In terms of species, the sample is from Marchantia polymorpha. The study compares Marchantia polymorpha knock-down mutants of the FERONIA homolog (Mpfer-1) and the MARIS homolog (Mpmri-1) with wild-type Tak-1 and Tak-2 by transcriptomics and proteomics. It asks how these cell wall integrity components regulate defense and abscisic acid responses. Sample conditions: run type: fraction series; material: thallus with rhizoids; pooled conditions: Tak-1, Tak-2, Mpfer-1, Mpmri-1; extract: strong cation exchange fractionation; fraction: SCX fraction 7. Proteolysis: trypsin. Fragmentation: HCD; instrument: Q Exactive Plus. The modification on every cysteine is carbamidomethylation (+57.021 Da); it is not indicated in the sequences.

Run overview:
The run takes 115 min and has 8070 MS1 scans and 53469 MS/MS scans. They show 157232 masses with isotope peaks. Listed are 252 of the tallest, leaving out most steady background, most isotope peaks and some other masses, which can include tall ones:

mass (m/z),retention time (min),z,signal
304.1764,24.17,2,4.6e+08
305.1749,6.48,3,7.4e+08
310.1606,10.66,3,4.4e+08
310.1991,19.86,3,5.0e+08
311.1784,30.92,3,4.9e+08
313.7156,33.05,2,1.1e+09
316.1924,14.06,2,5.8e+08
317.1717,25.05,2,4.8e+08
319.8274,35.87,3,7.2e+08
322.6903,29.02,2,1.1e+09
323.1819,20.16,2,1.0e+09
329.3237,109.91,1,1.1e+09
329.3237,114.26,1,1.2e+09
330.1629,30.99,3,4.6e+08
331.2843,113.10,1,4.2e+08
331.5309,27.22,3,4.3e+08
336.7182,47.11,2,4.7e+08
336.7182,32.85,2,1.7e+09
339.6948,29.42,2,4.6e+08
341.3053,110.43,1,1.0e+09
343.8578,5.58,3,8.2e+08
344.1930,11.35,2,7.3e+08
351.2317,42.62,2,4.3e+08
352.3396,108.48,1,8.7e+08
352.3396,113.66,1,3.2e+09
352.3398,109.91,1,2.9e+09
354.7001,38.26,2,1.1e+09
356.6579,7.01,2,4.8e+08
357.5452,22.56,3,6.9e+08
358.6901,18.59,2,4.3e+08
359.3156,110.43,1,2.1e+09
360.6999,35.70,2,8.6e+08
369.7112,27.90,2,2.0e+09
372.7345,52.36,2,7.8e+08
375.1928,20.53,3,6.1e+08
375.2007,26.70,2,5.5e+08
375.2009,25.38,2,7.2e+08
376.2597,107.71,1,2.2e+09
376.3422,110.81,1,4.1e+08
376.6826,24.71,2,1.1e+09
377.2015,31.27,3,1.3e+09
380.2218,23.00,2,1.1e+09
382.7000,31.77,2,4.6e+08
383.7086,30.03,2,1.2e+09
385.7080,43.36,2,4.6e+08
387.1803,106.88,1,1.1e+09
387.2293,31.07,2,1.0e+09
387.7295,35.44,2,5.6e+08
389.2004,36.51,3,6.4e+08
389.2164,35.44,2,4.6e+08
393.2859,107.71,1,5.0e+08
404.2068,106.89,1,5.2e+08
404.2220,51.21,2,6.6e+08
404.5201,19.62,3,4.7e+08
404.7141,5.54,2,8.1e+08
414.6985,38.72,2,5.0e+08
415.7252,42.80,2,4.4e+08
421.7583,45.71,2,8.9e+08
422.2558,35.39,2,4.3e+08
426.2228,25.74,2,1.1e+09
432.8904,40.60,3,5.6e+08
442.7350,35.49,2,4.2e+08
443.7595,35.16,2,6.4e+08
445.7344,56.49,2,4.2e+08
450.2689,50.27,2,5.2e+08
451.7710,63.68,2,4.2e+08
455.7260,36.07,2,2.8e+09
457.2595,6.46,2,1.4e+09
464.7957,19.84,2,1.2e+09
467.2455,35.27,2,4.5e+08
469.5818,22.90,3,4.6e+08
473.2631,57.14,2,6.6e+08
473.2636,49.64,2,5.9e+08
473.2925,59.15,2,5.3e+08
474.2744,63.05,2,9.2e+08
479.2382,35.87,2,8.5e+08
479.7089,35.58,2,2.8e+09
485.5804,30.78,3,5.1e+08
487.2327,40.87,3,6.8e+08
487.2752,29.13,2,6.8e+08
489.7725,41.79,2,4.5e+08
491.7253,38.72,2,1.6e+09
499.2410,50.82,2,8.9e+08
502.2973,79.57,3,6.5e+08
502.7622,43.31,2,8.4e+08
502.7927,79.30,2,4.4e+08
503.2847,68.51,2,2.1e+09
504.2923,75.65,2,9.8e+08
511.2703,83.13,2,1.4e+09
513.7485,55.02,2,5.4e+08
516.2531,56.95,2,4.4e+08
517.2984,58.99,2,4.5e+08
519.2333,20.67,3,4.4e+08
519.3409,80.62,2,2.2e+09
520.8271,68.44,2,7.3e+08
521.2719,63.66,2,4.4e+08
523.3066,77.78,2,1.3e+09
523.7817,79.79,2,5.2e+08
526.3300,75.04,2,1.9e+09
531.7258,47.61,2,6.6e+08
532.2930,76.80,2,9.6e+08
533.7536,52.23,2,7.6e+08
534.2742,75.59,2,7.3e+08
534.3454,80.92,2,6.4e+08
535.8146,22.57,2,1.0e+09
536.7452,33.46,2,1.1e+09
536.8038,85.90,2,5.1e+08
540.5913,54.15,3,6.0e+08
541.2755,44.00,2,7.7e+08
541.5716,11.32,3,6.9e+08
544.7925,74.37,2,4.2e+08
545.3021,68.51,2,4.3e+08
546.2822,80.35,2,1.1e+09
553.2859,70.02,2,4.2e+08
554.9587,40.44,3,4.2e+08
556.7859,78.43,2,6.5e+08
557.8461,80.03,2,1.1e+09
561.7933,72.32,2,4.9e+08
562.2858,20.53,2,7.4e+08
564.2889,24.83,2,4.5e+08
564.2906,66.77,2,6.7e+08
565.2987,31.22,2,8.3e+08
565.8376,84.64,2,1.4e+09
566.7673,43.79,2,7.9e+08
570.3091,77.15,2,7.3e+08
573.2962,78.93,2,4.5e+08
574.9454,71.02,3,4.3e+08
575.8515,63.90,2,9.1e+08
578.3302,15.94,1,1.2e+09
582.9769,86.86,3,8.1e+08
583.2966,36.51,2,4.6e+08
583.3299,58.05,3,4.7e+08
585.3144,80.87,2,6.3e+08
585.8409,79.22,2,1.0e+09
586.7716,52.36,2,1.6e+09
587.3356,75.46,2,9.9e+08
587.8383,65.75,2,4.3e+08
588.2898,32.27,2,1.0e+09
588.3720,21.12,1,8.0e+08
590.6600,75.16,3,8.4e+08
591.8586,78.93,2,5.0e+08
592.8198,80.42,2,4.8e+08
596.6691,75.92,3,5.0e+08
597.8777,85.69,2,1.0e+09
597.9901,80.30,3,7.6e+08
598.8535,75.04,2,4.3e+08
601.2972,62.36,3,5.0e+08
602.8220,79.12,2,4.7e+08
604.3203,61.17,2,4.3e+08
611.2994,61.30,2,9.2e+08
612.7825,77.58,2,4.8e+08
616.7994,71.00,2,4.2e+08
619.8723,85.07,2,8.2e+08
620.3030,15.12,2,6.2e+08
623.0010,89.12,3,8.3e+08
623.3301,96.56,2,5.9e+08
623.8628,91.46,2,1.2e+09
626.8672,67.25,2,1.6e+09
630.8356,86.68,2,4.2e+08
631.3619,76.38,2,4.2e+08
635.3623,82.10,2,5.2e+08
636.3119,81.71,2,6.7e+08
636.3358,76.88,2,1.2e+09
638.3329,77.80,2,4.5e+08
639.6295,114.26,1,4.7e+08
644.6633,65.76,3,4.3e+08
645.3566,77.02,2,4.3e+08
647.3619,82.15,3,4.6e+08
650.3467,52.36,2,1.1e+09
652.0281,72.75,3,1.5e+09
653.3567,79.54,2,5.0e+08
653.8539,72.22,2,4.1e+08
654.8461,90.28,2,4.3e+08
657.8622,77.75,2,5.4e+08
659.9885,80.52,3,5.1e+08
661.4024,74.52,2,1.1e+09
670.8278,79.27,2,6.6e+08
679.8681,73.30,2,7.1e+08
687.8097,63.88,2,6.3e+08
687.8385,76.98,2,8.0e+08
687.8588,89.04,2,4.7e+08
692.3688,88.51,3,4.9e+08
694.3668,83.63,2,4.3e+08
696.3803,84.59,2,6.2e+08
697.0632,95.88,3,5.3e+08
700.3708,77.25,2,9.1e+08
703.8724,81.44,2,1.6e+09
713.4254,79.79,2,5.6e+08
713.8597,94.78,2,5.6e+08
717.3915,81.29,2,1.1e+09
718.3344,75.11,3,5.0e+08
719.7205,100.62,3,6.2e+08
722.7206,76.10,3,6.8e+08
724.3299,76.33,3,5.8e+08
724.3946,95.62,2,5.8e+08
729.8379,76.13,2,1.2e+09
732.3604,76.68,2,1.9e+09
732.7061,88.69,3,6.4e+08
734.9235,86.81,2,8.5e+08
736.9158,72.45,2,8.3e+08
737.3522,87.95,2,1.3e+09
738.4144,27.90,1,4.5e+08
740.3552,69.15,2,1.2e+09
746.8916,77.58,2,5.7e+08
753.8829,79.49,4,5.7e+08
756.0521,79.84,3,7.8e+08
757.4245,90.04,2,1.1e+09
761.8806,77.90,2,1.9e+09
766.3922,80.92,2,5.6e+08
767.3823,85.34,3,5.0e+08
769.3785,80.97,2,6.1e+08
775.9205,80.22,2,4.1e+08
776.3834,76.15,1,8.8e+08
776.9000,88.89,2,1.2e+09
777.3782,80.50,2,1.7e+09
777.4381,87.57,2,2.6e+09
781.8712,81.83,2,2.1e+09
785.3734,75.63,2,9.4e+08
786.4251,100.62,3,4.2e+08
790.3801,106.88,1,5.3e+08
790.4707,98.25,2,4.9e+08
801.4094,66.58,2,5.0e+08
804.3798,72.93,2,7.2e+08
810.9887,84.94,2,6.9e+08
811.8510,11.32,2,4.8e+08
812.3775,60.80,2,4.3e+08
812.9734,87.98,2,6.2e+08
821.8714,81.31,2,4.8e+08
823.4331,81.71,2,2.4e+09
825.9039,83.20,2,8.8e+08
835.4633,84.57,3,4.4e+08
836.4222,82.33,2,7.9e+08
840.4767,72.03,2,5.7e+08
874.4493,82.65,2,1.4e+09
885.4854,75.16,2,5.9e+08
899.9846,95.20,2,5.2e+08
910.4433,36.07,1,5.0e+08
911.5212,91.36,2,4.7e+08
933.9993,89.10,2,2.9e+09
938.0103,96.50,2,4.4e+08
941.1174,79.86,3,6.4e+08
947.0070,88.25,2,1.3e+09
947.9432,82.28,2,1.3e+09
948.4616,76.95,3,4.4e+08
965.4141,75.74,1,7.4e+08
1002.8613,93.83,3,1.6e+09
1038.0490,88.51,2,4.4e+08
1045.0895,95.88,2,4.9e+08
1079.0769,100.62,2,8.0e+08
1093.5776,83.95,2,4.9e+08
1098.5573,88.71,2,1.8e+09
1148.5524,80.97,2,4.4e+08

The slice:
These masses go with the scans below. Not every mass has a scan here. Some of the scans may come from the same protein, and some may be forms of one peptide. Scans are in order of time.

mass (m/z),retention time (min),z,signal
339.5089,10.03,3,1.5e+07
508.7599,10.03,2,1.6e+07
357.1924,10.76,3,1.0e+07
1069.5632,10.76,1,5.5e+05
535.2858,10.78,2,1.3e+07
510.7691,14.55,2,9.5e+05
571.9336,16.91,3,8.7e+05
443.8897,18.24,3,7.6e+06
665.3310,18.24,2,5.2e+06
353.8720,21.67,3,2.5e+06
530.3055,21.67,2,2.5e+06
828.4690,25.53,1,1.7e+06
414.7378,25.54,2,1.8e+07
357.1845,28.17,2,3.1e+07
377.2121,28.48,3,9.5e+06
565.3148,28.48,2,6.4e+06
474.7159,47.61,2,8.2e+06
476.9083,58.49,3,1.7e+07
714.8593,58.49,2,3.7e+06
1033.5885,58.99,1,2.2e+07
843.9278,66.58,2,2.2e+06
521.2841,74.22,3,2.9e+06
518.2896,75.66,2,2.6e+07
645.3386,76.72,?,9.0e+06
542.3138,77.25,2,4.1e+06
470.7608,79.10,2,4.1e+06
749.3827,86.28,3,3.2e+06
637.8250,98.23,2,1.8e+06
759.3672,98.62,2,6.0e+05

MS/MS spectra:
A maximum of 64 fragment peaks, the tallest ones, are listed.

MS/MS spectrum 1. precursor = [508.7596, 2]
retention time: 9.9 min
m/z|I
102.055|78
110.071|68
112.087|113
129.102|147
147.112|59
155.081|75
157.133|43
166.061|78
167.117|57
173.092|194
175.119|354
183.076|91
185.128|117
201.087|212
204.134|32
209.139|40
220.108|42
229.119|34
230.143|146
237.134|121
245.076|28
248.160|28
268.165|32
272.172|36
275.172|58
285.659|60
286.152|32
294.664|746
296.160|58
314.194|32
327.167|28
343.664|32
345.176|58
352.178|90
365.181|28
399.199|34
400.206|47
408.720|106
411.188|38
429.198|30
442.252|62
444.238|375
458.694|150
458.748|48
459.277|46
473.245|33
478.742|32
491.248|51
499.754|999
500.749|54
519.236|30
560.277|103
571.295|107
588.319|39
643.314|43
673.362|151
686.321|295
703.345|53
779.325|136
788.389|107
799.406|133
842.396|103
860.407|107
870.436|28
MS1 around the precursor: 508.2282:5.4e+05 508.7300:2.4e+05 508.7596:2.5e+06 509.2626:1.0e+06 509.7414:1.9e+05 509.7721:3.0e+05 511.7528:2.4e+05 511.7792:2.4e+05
Proposed peptide: EALDEQRR
Chance of being right: 0.99
Next best: none
Peak assignments: [(102.055, "a(1)"), (112.087, "imm. R-NH3"), (157.133, "internal-AL-CO"), (173.092, "a(2)"), (175.119, "y(1)"), (183.076, "b(2)-H2O"), (185.128, "internal-AL"), (201.087, "b(2)"), (229.119, "internal-LD"), (245.076, "internal-DE"), (285.659, "y(4)-H2O^2"), (286.152, "y(4)-NH3^2"), (294.664, "y(4)^2"), (296.160, "b(3)-H2O"), (314.194, "y(2)-NH3"), (343.664, "y(5)-NH3^2"), (352.178, "y(5)^2"), (400.206, "y(6)-NH3^2"), (408.720, "y(6)^2"), (411.188, "b(4)-H2O"), (429.198, "b(4)"), (442.252, "y(3)-NH3"), (444.238, "y(7)^2"), (459.277, "y(3)"), (499.754, "precursor-H2O^2"), (571.295, "y(4)-NH3"), (588.319, "y(4)"), (686.321, "y(5)-NH3"), (703.345, "y(5)"), (799.406, "y(6)-NH3"), (842.396, "b(7)"), (870.436, "y(7)-NH3")]

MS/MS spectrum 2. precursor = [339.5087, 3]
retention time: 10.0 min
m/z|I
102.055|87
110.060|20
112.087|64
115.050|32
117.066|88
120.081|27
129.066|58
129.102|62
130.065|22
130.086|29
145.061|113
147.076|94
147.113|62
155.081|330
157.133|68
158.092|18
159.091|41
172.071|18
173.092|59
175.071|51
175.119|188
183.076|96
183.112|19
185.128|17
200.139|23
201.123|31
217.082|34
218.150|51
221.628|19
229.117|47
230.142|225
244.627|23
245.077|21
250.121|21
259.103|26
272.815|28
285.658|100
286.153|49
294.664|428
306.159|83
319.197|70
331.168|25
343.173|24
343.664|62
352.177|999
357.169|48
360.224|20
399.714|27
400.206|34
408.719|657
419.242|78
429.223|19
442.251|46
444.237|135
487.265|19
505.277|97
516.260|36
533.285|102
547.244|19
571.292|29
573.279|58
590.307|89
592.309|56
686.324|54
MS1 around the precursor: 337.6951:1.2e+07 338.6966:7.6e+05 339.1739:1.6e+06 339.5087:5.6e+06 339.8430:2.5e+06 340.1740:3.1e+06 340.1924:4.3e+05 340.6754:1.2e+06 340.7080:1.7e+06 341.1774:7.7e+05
The same neutral mass as scan 1, in a different charge state and at about the same time. Shared peaks include scan 1's y(1), y(4)^2, y(5)^2, y(6)^2 and y(7)^2.
Proposed peptide: EALDEQRR
Chance of being right: 0.99
Next best: none
Peak assignments: [(102.055, "a(1)"), (112.087, "imm. R-NH3"), (157.133, "internal-AL-CO"), (158.092, "y(1)-NH3"), (173.092, "a(2)"), (175.119, "y(1)"), (183.076, "b(2)-H2O"), (185.128, "internal-AL"), (201.123, "internal-LD-CO"), (217.082, "internal-DE-CO"), (221.628, "y(3)-NH3^2"), (229.117, "internal-LD"), (230.142, "y(3)^2"), (245.077, "internal-DE"), (272.815, "y(6)^3"), (285.658, "y(4)-H2O^2"), (286.153, "y(4)-NH3^2"), (294.664, "y(4)^2"), (343.173, "y(5)-H2O^2"), (343.664, "y(5)-NH3^2"), (352.177, "y(5)^2"), (399.714, "y(6)-H2O^2"), (400.206, "y(6)-NH3^2"), (408.719, "y(6)^2"), (442.251, "y(3)-NH3"), (444.237, "y(7)^2"), (571.292, "y(4)-NH3"), (686.324, "y(5)-NH3")]

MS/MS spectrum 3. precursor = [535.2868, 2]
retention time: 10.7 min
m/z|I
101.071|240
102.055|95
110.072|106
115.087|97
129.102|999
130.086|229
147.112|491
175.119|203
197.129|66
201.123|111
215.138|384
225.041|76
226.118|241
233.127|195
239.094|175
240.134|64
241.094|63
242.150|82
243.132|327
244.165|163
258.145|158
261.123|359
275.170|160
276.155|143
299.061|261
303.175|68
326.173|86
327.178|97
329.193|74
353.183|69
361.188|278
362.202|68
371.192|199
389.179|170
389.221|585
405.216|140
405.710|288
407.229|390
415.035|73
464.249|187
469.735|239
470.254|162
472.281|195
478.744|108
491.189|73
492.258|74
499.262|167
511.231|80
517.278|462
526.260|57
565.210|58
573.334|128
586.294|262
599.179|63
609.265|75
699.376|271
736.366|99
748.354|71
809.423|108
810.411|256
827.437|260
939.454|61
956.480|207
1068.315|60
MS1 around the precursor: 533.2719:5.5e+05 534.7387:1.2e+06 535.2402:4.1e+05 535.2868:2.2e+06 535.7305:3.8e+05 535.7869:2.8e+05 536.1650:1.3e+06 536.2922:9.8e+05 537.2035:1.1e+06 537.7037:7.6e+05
Proposed peptide: IEQLSHNTK
Chance of being right: 0.99
Next best: none
Peak assignments: [(101.071, "imm. Q"), (102.055, "imm. E"), (110.072, "imm. H"), (129.102, "y(1)-H2O"), (130.086, "y(1)-NH3"), (147.112, "y(1)"), (215.138, "a(2)"), (243.132, "b(2)"), (353.183, "b(3)-H2O"), (362.202, "y(3)"), (371.192, "b(3)"), (405.216, "y(7)-H2O^2"), (405.710, "y(7)-NH3^2"), (469.735, "y(8)-H2O^2"), (478.744, "y(8)^2"), (499.262, "y(4)"), (586.294, "y(5)"), (699.376, "y(6)"), (809.423, "y(7)-H2O"), (810.411, "y(7)-NH3"), (827.437, "y(7)"), (939.454, "y(8)-NH3"), (956.480, "y(8)")]

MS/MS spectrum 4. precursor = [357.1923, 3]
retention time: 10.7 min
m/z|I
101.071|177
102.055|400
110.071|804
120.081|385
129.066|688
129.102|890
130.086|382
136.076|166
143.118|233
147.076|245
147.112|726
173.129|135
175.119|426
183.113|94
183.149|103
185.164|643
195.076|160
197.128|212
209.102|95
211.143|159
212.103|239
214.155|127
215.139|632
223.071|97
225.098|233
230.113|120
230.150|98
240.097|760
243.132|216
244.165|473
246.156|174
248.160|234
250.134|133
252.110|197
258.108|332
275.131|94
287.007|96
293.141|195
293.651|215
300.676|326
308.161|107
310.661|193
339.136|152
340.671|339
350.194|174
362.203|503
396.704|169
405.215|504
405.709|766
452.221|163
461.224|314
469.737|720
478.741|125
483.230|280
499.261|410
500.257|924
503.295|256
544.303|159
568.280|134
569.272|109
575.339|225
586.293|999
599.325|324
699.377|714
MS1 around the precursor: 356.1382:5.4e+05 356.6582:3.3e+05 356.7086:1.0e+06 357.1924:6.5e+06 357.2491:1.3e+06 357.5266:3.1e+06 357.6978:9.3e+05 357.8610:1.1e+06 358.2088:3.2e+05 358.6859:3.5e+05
The same neutral mass as scan 3, in a different charge state and at about the same time. Shared peaks include that scan's b(2), y(1), y(3), y(4), y(5), y(6) and y(8)^2.
Proposed peptide: IEQLSHNTK
Chance of being right: 0.99
Next best: none
Peak assignments: [(101.071, "imm. Q"), (102.055, "imm. E"), (110.071, "imm. H"), (129.102, "y(1)-H2O"), (130.086, "y(1)-NH3"), (147.112, "y(1)"), (215.139, "a(2)"), (225.098, "internal-SH"), (230.113, "internal-EQ-CO"), (230.150, "y(2)-H2O"), (240.097, "internal-EQ-H2O"), (243.132, "b(2)"), (248.160, "y(2)"), (250.134, "y(4)^2"), (252.110, "internal-HN"), (258.108, "internal-EQ"), (293.651, "y(5)^2"), (350.194, "y(6)^2"), (362.203, "y(3)"), (405.215, "y(7)-H2O^2"), (405.709, "y(7)-NH3^2"), (452.221, "internal-LSHN"), (469.737, "y(8)-H2O^2"), (478.741, "y(8)^2"), (499.261, "y(4)"), (568.280, "y(5)-H2O"), (569.272, "y(5)-NH3"), (586.293, "y(5)"), (699.377, "y(6)")]

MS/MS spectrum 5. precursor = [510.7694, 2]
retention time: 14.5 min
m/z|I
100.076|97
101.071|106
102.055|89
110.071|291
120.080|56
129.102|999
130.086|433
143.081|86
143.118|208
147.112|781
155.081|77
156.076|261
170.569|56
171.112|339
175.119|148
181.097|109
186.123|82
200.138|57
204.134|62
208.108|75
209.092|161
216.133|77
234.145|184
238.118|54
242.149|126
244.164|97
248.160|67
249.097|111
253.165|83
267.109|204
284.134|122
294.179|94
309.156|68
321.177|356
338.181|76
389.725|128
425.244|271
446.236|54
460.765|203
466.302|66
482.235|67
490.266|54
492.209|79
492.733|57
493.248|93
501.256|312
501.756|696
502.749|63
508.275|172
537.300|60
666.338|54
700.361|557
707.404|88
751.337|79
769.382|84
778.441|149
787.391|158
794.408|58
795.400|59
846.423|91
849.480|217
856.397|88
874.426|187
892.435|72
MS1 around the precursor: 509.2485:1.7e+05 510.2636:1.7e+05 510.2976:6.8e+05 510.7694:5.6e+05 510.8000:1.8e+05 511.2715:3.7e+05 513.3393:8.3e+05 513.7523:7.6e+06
Proposed peptide: IRDSLDSSK
Chance of being right: 0.75
Next best: none
Peak assignments: [(129.102, "y(1)-H2O"), (130.086, "y(1)-NH3"), (147.112, "y(1)"), (216.133, "y(2)-H2O"), (234.145, "y(2)"), (253.165, "b(2)-NH3"), (321.177, "y(3)"), (501.756, "precursor-H2O^2"), (700.361, "b(6)"), (751.337, "y(7)"), (769.382, "b(7)-H2O"), (787.391, "b(7)"), (874.426, "b(8)")]
Apparently also in the isolation window: VAAAAKPTYK, 2+, precursor 510.30. Ions: b(2) 171.112, b(3) 242.149, y(4) 508.275, y(6) 707.404, y(7) 778.441, y(8) 849.480

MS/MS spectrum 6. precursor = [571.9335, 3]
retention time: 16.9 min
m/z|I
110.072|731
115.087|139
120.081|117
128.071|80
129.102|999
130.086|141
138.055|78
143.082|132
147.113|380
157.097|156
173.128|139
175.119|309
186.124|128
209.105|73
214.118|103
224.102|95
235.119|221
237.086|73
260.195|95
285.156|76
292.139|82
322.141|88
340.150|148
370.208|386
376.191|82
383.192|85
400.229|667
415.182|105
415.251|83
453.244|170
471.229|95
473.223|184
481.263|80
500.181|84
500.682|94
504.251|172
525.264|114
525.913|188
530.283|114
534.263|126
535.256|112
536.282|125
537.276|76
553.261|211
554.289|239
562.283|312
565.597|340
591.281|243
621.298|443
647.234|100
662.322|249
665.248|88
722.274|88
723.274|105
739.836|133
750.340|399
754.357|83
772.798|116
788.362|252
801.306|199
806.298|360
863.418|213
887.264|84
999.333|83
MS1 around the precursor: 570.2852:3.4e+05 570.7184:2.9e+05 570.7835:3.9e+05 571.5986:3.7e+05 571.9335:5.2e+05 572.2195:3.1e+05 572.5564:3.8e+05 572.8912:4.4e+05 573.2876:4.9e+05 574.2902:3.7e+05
Proposed peptide: HPEDGEGKLESGTGSGR at M+1
Chance of being right: 0.99
Next best: none
Peak assignments: [(110.072, "imm. H"), (175.119, "y(1)"), (235.119, "b(2)"), (376.191, "y(4)"), (473.223, "b(9)-H2O^2"), (525.913, "y(16)^3"), (534.263, "y(6)"), (565.597, "precursor-H2O^3"), (621.298, "y(7)"), (647.234, "b(6)-H2O"), (665.248, "b(6)"), (722.274, "b(7)"), (723.274, "b(7) M+1"), (739.836, "y(15)^2"), (750.340, "y(8)"), (788.362, "y(16)^2"), (863.418, "y(9)")]

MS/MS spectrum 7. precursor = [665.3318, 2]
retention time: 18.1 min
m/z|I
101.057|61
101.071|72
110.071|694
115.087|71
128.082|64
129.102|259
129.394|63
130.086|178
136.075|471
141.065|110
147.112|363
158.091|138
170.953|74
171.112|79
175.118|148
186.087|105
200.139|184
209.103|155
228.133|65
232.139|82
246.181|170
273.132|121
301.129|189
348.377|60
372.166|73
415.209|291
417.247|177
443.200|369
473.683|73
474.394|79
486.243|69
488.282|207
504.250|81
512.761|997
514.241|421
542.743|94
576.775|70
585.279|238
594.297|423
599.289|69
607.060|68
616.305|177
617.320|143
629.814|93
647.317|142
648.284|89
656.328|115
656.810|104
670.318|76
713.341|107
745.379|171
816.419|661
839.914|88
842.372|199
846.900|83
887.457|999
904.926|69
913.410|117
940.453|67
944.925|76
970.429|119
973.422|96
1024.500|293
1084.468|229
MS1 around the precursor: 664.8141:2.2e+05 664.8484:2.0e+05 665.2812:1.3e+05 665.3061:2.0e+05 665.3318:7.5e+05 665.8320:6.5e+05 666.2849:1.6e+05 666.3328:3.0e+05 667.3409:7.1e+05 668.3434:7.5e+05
Proposed peptide: AAYHAAQEAGNVK
Chance of being right: 0.99
Next best: none
Peak assignments: [(101.071, "imm. Q"), (110.071, "imm. H"), (115.087, "a(2)"), (129.102, "y(1)-H2O"), (130.086, "y(1)-NH3"), (136.075, "imm. Y"), (147.112, "y(1)"), (209.103, "internal-HA"), (246.181, "y(2)"), (273.132, "internal-YH-CO"), (301.129, "internal-YH"), (372.166, "internal-AYH"), (415.209, "a(4)"), (417.247, "y(4)"), (443.200, "b(4)"), (486.243, "a(5)"), (488.282, "y(5)"), (504.250, "y(10)-NH3^2"), (512.761, "y(10)^2"), (514.241, "b(5)"), (542.743, "b(11)^2"), (585.279, "b(6)"), (594.297, "y(11)^2"), (617.320, "y(6)"), (629.814, "y(12)^2"), (656.328, "precursor-H2O^2"), (656.810, "precursor-NH3^2"), (713.341, "b(7)"), (745.379, "y(7)"), (816.419, "y(8)"), (842.372, "b(8)"), (887.457, "y(9)"), (913.410, "b(9)"), (970.429, "b(10)"), (1024.500, "y(10)"), (1084.468, "b(11)")]

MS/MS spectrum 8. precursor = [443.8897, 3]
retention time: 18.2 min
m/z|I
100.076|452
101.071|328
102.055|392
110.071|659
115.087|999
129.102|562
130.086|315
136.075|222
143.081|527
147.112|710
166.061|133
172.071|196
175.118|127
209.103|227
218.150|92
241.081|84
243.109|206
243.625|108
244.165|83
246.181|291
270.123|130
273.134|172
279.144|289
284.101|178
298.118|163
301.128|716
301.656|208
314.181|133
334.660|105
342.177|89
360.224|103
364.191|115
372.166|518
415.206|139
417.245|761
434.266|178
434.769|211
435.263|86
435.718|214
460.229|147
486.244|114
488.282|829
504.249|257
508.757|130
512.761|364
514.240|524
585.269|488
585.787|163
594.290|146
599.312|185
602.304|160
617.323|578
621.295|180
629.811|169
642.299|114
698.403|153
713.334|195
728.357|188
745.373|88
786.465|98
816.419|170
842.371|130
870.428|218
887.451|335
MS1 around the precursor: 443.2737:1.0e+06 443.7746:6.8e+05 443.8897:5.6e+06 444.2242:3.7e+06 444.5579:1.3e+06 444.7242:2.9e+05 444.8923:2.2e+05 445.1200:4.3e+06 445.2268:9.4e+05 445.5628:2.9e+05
The same neutral mass as scan 7, at another charge and at about the same time. The peaks in common include that scan's y(4), y(5), y(6), y(8), y(9), y(10)^2, y(11)^2 and y(12)^2.
Proposed peptide: AAYHAAQEAGNVK
Chance of being right: 0.99
Next best: none
Peak assignments: [(101.071, "imm. Q"), (102.055, "imm. E"), (110.071, "imm. H"), (115.087, "a(2)"), (129.102, "y(1)-H2O"), (130.086, "y(1)-NH3"), (136.075, "imm. Y"), (143.081, "b(2)"), (147.112, "y(1)"), (172.071, "internal-GN"), (209.103, "internal-HA"), (243.109, "internal-AGN"), (246.181, "y(2)"), (273.134, "internal-YH-CO"), (301.128, "internal-YH"), (342.177, "y(10)^3"), (360.224, "y(3)"), (364.191, "y(7)-H2O^2"), (372.166, "internal-AYH"), (417.245, "y(4)"), (435.718, "y(9)-NH3^2"), (486.244, "a(5)"), (488.282, "y(5)"), (504.249, "y(10)-NH3^2"), (512.761, "y(10)^2"), (514.240, "b(5)"), (594.290, "y(11)^2"), (599.312, "y(6)-H2O"), (617.323, "y(6)"), (621.295, "y(12)-NH3^2"), (629.811, "y(12)^2"), (713.334, "b(7)"), (728.357, "y(7)-NH3"), (816.419, "y(8)"), (842.371, "b(8)"), (870.428, "y(9)-NH3"), (887.451, "y(9)")]

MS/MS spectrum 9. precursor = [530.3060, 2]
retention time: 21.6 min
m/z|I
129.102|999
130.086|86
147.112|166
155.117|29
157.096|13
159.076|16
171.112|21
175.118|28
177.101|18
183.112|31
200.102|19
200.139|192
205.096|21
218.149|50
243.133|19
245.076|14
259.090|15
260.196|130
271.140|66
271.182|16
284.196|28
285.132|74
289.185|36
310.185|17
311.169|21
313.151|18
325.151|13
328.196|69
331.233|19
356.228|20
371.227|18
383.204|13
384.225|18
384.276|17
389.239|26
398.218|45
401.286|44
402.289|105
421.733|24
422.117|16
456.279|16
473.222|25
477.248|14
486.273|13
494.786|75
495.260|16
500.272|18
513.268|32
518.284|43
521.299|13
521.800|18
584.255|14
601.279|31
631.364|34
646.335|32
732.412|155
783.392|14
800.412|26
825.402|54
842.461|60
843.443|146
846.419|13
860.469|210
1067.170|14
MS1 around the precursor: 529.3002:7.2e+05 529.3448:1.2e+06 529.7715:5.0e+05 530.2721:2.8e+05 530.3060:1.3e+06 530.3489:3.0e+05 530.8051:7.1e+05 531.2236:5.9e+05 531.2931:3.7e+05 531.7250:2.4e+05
Proposed peptide: AKQTLEEIK
Chance of being right: 0.99
Next best: none
Peak assignments: [(129.102, "y(1)-H2O"), (130.086, "y(1)-NH3"), (147.112, "y(1)"), (183.112, "b(2)-NH3"), (200.139, "b(2)"), (243.133, "internal-LE"), (259.090, "internal-EE"), (260.196, "y(2)"), (310.185, "b(3)-H2O"), (311.169, "b(3)-NH3"), (328.196, "b(3)"), (371.227, "y(3)-H2O"), (389.239, "y(3)"), (421.733, "y(7)-H2O^2"), (473.222, "internal-TLEE"), (486.273, "y(8)-NH3^2"), (494.786, "y(8)^2"), (500.272, "y(4)-H2O"), (518.284, "y(4)"), (521.299, "precursor-H2O^2"), (631.364, "y(5)"), (732.412, "y(6)"), (783.392, "b(7)-NH3"), (800.412, "b(7)"), (842.461, "y(7)-H2O"), (843.443, "y(7)-NH3"), (860.469, "y(7)")]

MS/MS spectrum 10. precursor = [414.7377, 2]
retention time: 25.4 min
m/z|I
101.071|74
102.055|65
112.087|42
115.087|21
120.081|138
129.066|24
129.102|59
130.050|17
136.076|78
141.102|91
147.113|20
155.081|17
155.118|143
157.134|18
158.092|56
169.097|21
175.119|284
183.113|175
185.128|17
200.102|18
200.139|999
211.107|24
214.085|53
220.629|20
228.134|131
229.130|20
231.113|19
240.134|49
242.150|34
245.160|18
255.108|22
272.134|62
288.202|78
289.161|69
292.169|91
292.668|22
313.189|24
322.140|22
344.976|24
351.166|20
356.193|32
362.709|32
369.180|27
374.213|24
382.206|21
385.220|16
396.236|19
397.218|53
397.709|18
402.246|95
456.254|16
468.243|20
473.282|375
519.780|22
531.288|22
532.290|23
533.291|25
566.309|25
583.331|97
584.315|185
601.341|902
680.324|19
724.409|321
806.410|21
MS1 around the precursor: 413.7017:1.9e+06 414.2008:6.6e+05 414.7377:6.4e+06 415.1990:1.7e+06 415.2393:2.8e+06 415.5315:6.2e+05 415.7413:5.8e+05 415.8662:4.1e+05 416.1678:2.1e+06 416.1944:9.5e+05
Proposed peptide: NIQALNR
Chance of being right: 0.99
Next best: none
Peak assignments: [(101.071, "imm. Q"), (112.087, "imm. R-NH3"), (157.134, "internal-AL-CO"), (158.092, "y(1)-NH3"), (175.119, "y(1)"), (185.128, "internal-AL"), (200.102, "internal-QA"), (200.139, "a(2)"), (211.107, "b(2)-NH3"), (228.134, "b(2)"), (242.150, "internal-IQ"), (272.134, "y(2)-NH3"), (289.161, "y(2)"), (313.189, "internal-IQA"), (356.193, "b(3)"), (385.220, "y(3)-NH3"), (402.246, "y(3)"), (456.254, "y(4)-NH3"), (473.282, "y(4)"), (584.315, "y(5)-NH3"), (601.341, "y(5)")]

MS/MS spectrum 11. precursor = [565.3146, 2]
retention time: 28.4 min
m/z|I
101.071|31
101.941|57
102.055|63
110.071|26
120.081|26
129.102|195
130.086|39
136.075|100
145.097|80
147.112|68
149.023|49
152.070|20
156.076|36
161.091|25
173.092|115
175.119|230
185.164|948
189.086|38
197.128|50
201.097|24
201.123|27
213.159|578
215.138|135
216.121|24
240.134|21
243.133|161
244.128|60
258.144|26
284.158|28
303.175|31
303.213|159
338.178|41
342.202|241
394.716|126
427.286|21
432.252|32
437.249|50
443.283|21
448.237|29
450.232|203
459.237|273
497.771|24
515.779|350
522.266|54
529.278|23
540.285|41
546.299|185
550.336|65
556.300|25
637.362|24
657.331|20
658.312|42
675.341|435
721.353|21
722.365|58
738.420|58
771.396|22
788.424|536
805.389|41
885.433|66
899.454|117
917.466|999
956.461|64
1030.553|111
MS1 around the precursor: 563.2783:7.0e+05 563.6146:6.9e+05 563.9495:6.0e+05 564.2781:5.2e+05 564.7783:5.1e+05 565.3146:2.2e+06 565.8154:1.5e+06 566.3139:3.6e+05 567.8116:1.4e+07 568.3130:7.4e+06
Proposed peptide: VLEIENEKR
Chance of being right: 0.99
Next best: none
Peak assignments: [(102.055, "imm. E"), (175.119, "y(1)"), (185.164, "a(2)"), (213.159, "b(2)"), (215.138, "internal-LE-CO"), (240.134, "internal-EK-H2O"), (243.133, "internal-LE"), (258.144, "internal-EK"), (303.213, "y(2)"), (338.178, "y(5)^2"), (342.202, "b(3)"), (394.716, "y(6)^2"), (432.252, "y(3)"), (450.232, "y(7)-H2O^2"), (459.237, "y(7)^2"), (515.779, "y(8)^2"), (546.299, "y(4)"), (657.331, "y(5)-H2O"), (658.312, "y(5)-NH3"), (675.341, "y(5)"), (771.396, "y(6)-NH3"), (788.424, "y(6)"), (899.454, "y(7)-H2O"), (917.466, "y(7)"), (1030.553, "y(8)")]

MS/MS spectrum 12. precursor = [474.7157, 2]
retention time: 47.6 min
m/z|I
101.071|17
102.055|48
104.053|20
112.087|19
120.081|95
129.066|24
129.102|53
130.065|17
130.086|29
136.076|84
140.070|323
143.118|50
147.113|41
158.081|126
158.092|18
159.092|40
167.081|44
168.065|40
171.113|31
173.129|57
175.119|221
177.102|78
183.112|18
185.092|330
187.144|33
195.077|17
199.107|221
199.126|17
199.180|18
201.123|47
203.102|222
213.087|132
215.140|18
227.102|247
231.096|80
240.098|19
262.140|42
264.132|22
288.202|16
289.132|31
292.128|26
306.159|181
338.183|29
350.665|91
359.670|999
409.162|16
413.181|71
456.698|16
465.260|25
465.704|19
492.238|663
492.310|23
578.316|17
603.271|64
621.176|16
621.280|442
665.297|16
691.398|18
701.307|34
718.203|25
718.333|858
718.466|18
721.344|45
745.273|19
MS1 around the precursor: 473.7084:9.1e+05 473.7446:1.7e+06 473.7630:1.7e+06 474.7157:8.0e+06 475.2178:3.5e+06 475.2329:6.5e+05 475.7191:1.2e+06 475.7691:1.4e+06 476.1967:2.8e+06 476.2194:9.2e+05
Proposed peptide: ETPEWMR
Chance of being right: 0.99
Next best: none
Peak assignments: [(102.055, "a(1)"), (104.053, "imm. M"), (112.087, "imm. R-NH3"), (158.092, "y(1)-NH3"), (159.092, "imm. W"), (171.113, "internal-TP-CO"), (175.119, "y(1)"), (199.107, "internal-TP"), (203.102, "a(2)"), (213.087, "b(2)-H2O"), (227.102, "internal-PE"), (231.096, "b(2)"), (289.132, "y(2)-NH3"), (306.159, "y(2)"), (350.665, "y(5)-H2O^2"), (359.670, "y(5)^2"), (413.181, "internal-PEW"), (492.238, "y(3)"), (603.271, "y(4)-H2O"), (621.280, "y(4)"), (701.307, "y(5)-NH3"), (718.333, "y(5)")]

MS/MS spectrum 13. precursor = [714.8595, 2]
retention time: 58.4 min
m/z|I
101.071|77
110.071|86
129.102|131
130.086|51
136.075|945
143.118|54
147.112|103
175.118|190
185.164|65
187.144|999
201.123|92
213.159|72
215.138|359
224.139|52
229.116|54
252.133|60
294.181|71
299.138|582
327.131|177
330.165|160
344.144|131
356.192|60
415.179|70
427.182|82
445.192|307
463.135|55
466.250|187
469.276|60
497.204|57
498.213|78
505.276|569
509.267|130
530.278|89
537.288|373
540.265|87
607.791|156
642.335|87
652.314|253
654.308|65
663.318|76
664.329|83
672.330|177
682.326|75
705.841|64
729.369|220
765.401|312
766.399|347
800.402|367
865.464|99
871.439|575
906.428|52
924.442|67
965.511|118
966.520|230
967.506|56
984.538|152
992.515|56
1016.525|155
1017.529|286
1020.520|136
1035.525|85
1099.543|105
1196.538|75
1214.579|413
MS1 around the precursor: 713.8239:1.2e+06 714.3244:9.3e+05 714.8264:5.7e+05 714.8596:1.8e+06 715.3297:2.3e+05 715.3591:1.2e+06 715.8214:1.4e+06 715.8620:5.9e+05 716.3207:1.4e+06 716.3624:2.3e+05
Proposed peptide: TLDDLAASHPNFK
Chance of being right: 0.99
Next best: none
Peak assignments: [(110.071, "imm. H"), (129.102, "y(1)-H2O"), (130.086, "y(1)-NH3"), (147.112, "y(1)"), (187.144, "a(2)"), (201.123, "internal-LD-CO"), (215.138, "b(2)"), (229.116, "internal-LD"), (294.181, "y(2)"), (330.165, "b(3)"), (344.144, "internal-LDD"), (415.179, "internal-DDLA"), (427.182, "b(4)-H2O"), (445.192, "b(4)"), (505.276, "y(4)"), (540.265, "b(5)-H2O"), (607.791, "y(11)^2"), (642.335, "y(5)"), (664.329, "y(12)^2"), (729.369, "y(6)"), (800.402, "y(7)"), (871.439, "y(8)"), (906.428, "b(9)-H2O"), (924.442, "b(9)"), (966.520, "y(9)-H2O"), (967.506, "y(9)-NH3"), (1099.543, "y(10)"), (1214.579, "y(11)")]

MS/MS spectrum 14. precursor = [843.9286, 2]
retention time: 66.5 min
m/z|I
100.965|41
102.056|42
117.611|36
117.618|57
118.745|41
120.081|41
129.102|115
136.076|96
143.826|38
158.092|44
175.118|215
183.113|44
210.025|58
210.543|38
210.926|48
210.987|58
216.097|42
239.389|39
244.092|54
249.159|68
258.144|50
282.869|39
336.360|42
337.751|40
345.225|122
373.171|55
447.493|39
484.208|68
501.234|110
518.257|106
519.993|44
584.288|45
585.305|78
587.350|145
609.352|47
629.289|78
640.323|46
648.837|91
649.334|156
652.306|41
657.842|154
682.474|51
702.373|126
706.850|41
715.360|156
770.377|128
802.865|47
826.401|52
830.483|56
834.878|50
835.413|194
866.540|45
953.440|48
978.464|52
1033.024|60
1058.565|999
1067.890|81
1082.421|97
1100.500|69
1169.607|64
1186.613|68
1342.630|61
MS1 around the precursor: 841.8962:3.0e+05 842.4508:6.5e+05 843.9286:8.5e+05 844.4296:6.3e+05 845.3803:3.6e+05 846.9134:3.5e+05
Proposed peptide: SGLDQQPMKDIELGR
Chance of being right: 0.99
Next best: none
Peak assignments: [(102.056, "imm. E"), (158.092, "y(1)-NH3"), (175.118, "y(1)"), (216.097, "internal-DQ-CO"), (244.092, "internal-DQ"), (258.144, "b(3)"), (345.225, "y(3)"), (373.171, "b(4)"), (484.208, "b(5)-NH3"), (501.234, "b(5)"), (585.305, "y(10)-NH3^2"), (587.350, "y(5)"), (629.289, "b(6)"), (648.837, "y(11)-H2O^2"), (649.334, "y(11)-NH3^2"), (657.842, "y(11)^2"), (702.373, "y(6)"), (706.850, "y(12)-NH3^2"), (715.360, "y(12)^2"), (830.483, "y(7)"), (835.413, "precursor-NH3^2"), (1058.565, "y(9)"), (1100.500, "b(10)"), (1169.607, "y(10)-NH3"), (1186.613, "y(10)"), (1342.630, "b(12)")]

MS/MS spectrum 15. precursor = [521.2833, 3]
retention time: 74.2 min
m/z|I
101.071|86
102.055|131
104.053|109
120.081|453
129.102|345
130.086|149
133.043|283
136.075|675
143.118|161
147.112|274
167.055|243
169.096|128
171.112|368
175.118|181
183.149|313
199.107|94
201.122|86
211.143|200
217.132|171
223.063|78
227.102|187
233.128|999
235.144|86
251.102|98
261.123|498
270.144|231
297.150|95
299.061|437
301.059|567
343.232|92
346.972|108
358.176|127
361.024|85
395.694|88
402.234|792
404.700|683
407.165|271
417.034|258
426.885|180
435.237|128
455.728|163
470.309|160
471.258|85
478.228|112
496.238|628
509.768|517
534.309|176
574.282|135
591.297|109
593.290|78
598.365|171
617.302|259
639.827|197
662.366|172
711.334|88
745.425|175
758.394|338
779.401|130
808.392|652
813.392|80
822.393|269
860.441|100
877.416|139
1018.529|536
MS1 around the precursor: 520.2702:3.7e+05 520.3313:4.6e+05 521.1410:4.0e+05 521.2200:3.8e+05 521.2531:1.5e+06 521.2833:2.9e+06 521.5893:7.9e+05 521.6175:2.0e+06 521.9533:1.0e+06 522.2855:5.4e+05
Proposed peptide: LGLPYPLPHGDPSAK
Chance of being right: 0.99
Next best: none
Peak assignments: [(129.102, "y(1)-H2O"), (130.086, "y(1)-NH3"), (136.075, "imm. Y"), (143.118, "a(2)"), (147.112, "y(1)"), (171.112, "b(2)"), (201.122, "y(2)-NH3"), (358.176, "internal-PYP"), (395.694, "y(8)-H2O^2"), (402.234, "y(4)"), (404.700, "y(8)^2"), (407.165, "internal-PHGD"), (426.885, "y(12)^3"), (471.258, "internal-LPYP"), (509.768, "y(10)^2"), (574.282, "y(6)"), (591.297, "y(11)^2"), (617.302, "internal-PLPHGD"), (639.827, "y(12)^2"), (711.334, "y(7)"), (808.392, "y(8)"), (1018.529, "y(10)")]

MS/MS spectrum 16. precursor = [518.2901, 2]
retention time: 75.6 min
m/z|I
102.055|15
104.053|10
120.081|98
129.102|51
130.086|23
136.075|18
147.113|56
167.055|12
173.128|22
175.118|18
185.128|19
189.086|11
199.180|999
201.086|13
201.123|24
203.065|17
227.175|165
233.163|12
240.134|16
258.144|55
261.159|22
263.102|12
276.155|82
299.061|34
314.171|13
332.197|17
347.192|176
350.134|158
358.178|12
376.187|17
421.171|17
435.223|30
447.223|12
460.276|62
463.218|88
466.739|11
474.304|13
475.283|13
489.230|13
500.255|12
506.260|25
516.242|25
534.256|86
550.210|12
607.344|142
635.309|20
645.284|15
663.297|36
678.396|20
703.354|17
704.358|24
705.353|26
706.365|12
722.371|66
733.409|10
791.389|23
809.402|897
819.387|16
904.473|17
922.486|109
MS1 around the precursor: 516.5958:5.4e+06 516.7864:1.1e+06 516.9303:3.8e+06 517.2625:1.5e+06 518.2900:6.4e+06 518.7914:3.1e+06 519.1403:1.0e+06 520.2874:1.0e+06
Proposed peptide: LISDFLAEK
Chance of being right: 0.99
Next best: none
Peak assignments: [(102.055, "imm. E"), (120.081, "imm. F"), (129.102, "y(1)-H2O"), (130.086, "y(1)-NH3"), (147.113, "y(1)"), (173.128, "internal-IS-CO"), (185.128, "internal-LA"), (199.180, "a(2)"), (201.086, "internal-AE"), (201.123, "internal-IS"), (203.065, "internal-SD"), (227.175, "b(2)"), (233.163, "internal-FL-CO"), (258.144, "y(2)-H2O"), (261.159, "internal-FL"), (263.102, "internal-DF"), (276.155, "y(2)"), (314.171, "internal-LAE"), (332.197, "internal-FLA"), (347.192, "y(3)"), (350.134, "internal-SDF"), (376.187, "internal-DFL"), (447.223, "internal-DFLA"), (460.276, "y(4)"), (463.218, "internal-ISDF"), (607.344, "y(5)"), (704.358, "y(6)-H2O"), (722.371, "y(6)"), (791.389, "y(7)-H2O"), (809.402, "y(7)"), (904.473, "y(8)-H2O"), (922.486, "y(8)")]

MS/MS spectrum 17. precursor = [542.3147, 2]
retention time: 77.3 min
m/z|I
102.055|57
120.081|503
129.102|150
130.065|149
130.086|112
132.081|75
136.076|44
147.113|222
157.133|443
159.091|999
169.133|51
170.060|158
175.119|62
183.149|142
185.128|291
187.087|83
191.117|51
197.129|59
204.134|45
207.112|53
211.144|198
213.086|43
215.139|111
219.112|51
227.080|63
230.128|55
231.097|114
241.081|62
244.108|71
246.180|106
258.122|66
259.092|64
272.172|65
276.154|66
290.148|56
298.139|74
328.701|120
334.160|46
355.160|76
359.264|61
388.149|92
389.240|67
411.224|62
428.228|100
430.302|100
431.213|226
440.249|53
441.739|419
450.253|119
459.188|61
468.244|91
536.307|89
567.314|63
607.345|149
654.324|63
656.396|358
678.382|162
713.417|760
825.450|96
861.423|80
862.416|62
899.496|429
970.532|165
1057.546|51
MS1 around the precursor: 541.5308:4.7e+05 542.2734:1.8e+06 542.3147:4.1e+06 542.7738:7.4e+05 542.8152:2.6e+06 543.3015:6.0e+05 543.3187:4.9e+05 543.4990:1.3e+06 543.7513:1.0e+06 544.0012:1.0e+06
Proposed peptide: LAWGPEAIVK
Chance of being right: 0.99
Next best: none
Peak assignments: [(102.055, "imm. E"), (129.102, "y(1)-H2O"), (130.086, "y(1)-NH3"), (147.113, "y(1)"), (157.133, "a(2)"), (159.091, "imm. W"), (185.128, "b(2)"), (230.128, "internal-AW-CO"), (244.108, "internal-WG"), (246.180, "y(2)"), (258.122, "internal-AW"), (298.139, "internal-PEA"), (328.701, "y(6)^2"), (355.160, "internal-GPEA"), (359.264, "y(3)"), (411.224, "internal-PEAI"), (428.228, "b(4)"), (430.302, "y(4)"), (441.739, "y(8)-NH3^2"), (450.253, "y(8)^2"), (654.324, "b(6)"), (656.396, "y(6)"), (713.417, "y(7)"), (899.496, "y(8)"), (970.532, "y(9)")]

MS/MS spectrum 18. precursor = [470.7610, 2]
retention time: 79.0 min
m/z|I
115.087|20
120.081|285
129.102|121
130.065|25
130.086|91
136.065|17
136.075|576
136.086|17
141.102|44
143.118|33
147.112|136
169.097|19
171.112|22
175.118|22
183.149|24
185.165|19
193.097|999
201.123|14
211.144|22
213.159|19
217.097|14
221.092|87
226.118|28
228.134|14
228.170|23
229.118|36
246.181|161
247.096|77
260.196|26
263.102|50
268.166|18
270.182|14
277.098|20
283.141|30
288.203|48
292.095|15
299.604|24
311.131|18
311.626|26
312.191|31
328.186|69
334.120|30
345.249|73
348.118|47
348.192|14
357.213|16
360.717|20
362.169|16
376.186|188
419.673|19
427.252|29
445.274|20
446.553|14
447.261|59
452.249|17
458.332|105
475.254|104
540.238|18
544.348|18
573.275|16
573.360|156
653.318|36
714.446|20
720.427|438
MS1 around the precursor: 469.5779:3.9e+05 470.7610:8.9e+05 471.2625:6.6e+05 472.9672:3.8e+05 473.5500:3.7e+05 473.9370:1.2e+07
Proposed peptide: GYFDLVVK
Chance of being right: 0.99
Next best: none
Peak assignments: [(120.081, "imm. F"), (129.102, "y(1)-H2O"), (130.086, "y(1)-NH3"), (136.075, "imm. Y"), (147.112, "y(1)"), (185.165, "internal-LV-CO"), (193.097, "a(2)"), (201.123, "internal-DL-CO"), (213.159, "internal-LV"), (221.092, "b(2)"), (228.170, "y(2)-H2O"), (229.118, "internal-DL"), (246.181, "y(2)"), (263.102, "internal-FD"), (328.186, "internal-DLV"), (345.249, "y(3)"), (360.717, "y(6)^2"), (376.186, "internal-FDL"), (427.252, "internal-DLVV"), (458.332, "y(4)"), (475.254, "internal-FDLV"), (573.360, "y(5)"), (720.427, "y(6)")]

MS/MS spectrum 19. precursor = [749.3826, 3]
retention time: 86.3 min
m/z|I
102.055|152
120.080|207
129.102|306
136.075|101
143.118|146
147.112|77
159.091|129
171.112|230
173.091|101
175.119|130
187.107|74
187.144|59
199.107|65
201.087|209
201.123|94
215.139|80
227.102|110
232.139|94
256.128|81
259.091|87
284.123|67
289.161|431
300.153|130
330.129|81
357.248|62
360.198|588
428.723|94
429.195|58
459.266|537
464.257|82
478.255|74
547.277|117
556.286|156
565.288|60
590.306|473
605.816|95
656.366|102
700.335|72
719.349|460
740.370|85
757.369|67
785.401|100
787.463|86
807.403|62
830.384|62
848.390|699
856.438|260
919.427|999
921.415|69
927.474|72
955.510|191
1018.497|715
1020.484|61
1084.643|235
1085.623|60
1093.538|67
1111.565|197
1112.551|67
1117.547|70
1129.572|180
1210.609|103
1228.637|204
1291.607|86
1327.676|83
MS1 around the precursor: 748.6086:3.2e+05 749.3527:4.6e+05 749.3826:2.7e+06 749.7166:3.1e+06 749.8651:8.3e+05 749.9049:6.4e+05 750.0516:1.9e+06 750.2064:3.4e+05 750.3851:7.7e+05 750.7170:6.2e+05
Proposed peptide: VKEEGLEAVSSVVAEEMVAGGR
Chance of being right: 0.98
Next best: none
Peak assignments: [(102.055, "imm. E"), (143.118, "internal-GL-CO"), (171.112, "internal-GL"), (173.091, "internal-EA-CO"), (175.119, "y(1)"), (187.107, "internal-VS"), (201.087, "internal-EA"), (232.139, "y(2)"), (259.091, "internal-EE"), (289.161, "y(3)"), (300.153, "internal-EGL"), (330.129, "internal-AEE"), (360.198, "y(4)"), (428.723, "b(8)^2"), (429.195, "internal-EEGL"), (459.266, "y(5)"), (478.255, "b(9)^2"), (556.286, "b(11)-H2O^2"), (565.288, "b(11)^2"), (590.306, "y(6)"), (605.816, "b(12)-H2O^2"), (656.366, "b(6)"), (719.349, "y(7)"), (785.401, "b(7)"), (830.384, "y(8)-H2O"), (848.390, "y(8)"), (856.438, "b(8)"), (919.427, "y(9)"), (955.510, "b(9)"), (1018.497, "y(10)"), (1111.565, "b(11)-H2O"), (1112.551, "b(11)-NH3"), (1129.572, "b(11)"), (1228.637, "b(12)")]

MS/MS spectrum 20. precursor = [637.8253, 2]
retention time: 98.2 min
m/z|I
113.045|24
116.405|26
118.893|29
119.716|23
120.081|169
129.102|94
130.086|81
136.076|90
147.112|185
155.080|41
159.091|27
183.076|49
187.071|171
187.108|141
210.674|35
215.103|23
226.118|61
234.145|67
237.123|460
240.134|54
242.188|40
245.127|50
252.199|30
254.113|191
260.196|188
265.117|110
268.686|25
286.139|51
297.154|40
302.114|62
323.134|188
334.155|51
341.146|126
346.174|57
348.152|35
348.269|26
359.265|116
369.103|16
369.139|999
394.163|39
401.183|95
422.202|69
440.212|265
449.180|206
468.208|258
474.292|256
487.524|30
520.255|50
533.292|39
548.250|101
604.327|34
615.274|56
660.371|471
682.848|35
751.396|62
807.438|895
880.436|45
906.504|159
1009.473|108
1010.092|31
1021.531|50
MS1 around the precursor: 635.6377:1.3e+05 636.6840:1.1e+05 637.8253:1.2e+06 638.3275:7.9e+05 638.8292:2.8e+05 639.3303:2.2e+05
Proposed peptide: (-17.03)-QAADVFWDVLK
Chance of being right: 0.99
Next best: none
Peak assignments: [(120.081, "imm. F"), (129.102, "y(1)-H2O"), (130.086, "y(1)-NH3"), (147.112, "y(1)"), (155.080, "a(2)"), (159.091, "imm. W"), (183.076, "b(2)"), (187.071, "internal-AD"), (187.108, "internal-DV-CO"), (215.103, "internal-DV"), (226.118, "a(3)"), (254.113, "b(3)"), (260.196, "y(2)"), (286.139, "internal-ADV"), (302.114, "internal-WD"), (334.155, "internal-FW"), (341.146, "a(4)"), (359.265, "y(3)"), (369.139, "b(4)"), (401.183, "internal-WDV"), (440.212, "a(5)"), (449.180, "internal-FWD"), (468.208, "b(5)"), (474.292, "y(4)"), (548.250, "internal-DVFW"), (615.274, "b(6)"), (660.371, "y(5)"), (807.438, "y(6)"), (906.504, "y(7)"), (1021.531, "y(8)")]

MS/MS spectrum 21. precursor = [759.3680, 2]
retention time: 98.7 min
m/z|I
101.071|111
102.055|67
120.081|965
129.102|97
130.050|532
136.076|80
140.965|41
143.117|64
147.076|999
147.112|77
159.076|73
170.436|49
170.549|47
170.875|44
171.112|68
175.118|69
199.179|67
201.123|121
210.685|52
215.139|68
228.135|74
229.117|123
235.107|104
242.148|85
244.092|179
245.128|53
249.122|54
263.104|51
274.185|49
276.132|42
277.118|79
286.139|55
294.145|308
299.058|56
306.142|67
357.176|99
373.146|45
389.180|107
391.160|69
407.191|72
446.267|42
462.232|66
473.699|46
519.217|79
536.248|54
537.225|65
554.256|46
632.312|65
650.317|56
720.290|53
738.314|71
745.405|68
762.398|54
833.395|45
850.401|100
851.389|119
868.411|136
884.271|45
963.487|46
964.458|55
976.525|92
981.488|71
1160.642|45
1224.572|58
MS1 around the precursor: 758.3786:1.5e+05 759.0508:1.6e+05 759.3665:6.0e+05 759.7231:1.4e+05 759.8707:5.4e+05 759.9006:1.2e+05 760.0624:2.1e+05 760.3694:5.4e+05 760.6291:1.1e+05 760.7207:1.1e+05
Proposed peptide: TGFTFSNLIQDFQ
Chance of being right: 0.99
Next best: none
Peak assignments: [(101.071, "imm. Q"), (120.081, "imm. F"), (130.050, "y(1)-NH3"), (147.076, "y(1)"), (159.076, "b(2)"), (235.107, "internal-FS"), (242.148, "internal-IQ"), (244.092, "internal-QD"), (249.122, "internal-FT"), (276.132, "y(2)-H2O"), (277.118, "y(2)-NH3"), (294.145, "y(2)"), (306.142, "b(3)"), (357.176, "internal-IQD"), (389.180, "b(4)-H2O"), (391.160, "y(3)-H2O"), (407.191, "b(4)"), (462.232, "internal-FSNL"), (519.217, "y(4)-H2O"), (536.248, "b(5)-H2O"), (537.225, "y(4)"), (554.256, "b(5)"), (632.312, "y(5)-H2O"), (650.317, "y(5)"), (738.314, "b(7)-NH3"), (850.401, "b(8)-H2O"), (851.389, "b(8)-NH3"), (868.411, "b(8)"), (963.487, "b(9)-H2O"), (964.458, "y(8)"), (981.488, "b(9)"), (1224.572, "b(11)")]

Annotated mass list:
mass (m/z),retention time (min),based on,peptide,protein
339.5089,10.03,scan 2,EALDEQRR,alpha-amylase (A0A176VK92)
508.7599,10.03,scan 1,EALDEQRR,alpha-amylase (A0A176VK92)
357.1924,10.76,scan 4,IEQLSHNTK,NADH-cytochrome b5 reductase (A0AAF6BNX1)
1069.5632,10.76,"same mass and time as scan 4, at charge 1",IEQLSHNTK,NADH-cytochrome b5 reductase (A0AAF6BNX1)
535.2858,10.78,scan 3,IEQLSHNTK,NADH-cytochrome b5 reductase (A0AAF6BNX1)
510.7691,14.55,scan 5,IRDSLDSSK (uncertain),"Tyrosinase copper-binding domain-containing protein (A0A176WD67), if the peptide is right"
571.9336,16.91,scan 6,HPEDGEGKLESGTGSGR at M+1,alpha-amylase (A0A176VK92)
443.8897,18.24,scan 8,AAYHAAQEAGNVK,alpha-amylase (A0A176VK92)
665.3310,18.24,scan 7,AAYHAAQEAGNVK,alpha-amylase (A0A176VK92)
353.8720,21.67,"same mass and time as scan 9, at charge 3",AKQTLEEIK,alpha-amylase (A0A176VK92)
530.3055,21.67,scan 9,AKQTLEEIK,alpha-amylase (A0A176VK92)
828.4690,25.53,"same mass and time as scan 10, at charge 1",NIQALNR,SGNH hydrolase-type esterase domain-containing protein (A0AAF6B664)
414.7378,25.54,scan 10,NIQALNR,SGNH hydrolase-type esterase domain-containing protein (A0AAF6B664)
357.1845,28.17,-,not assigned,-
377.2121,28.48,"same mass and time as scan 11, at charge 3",VLEIENEKR,alpha-amylase (A0A176VK92)
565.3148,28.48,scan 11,VLEIENEKR,alpha-amylase (A0A176VK92)
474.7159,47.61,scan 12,ETPEWMR,alpha-amylase (A0A176VK92)
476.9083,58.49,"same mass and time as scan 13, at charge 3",TLDDLAASHPNFK,NADH-cytochrome b5 reductase (A0AAF6BNX1)
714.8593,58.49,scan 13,TLDDLAASHPNFK,NADH-cytochrome b5 reductase (A0AAF6BNX1)
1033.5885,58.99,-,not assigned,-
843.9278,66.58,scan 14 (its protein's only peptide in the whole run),SGLDQQPMKDIELGR,Sugar phosphate transporter domain-containing protein (A0A176WDI1) (rests on one peptide)
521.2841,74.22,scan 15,LGLPYPLPHGDPSAK,SGNH hydrolase-type esterase domain-containing protein (A0AAF6B664)
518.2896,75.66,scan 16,LISDFLAEK,SGNH hydrolase-type esterase domain-containing protein (A0AAF6B664)
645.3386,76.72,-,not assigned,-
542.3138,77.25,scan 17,LAWGPEAIVK,alpha-amylase (A0A176VK92)
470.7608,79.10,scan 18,GYFDLVVK,NADH-cytochrome b5 reductase (A0AAF6BNX1)
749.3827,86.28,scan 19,VKEEGLEAVSSVVAEEMVAGGR,alpha-amylase (A0A176VK92)
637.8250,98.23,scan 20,(-17.03)-QAADVFWDVLK,SGNH hydrolase-type esterase domain-containing protein (A0AAF6B664)
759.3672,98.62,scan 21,TGFTFSNLIQDFQ,Tyrosinase copper-binding domain-containing protein (A0A176WD67)

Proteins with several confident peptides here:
- Scans 1, 2, 6, 7, 8, 9, 11, 12, 17 and 19: 8 peptides of alpha-amylase (AXG93_868s1480, A0A176VK92). These scans cover residues 126-134, 369-377, 400-412, 451-472, 494-500, 558-565, 579-595 and 715-724 of its 1002 residues.
- Scans 3, 4, 13 and 18: 3 peptides of NADH-cytochrome b5 reductase (Mp_6g05680, A0AAF6BNX1). These scans cover residues 149-157, 210-217 and 302-314 of its 393 residues.
- Scans 10, 15, 16 and 20: 4 peptides of SGNH hydrolase-type esterase domain-containing protein (Mp_4g04130, A0AAF6B664). These scans cover residues 100-123, 224-230 and 360-370 of its 395 residues.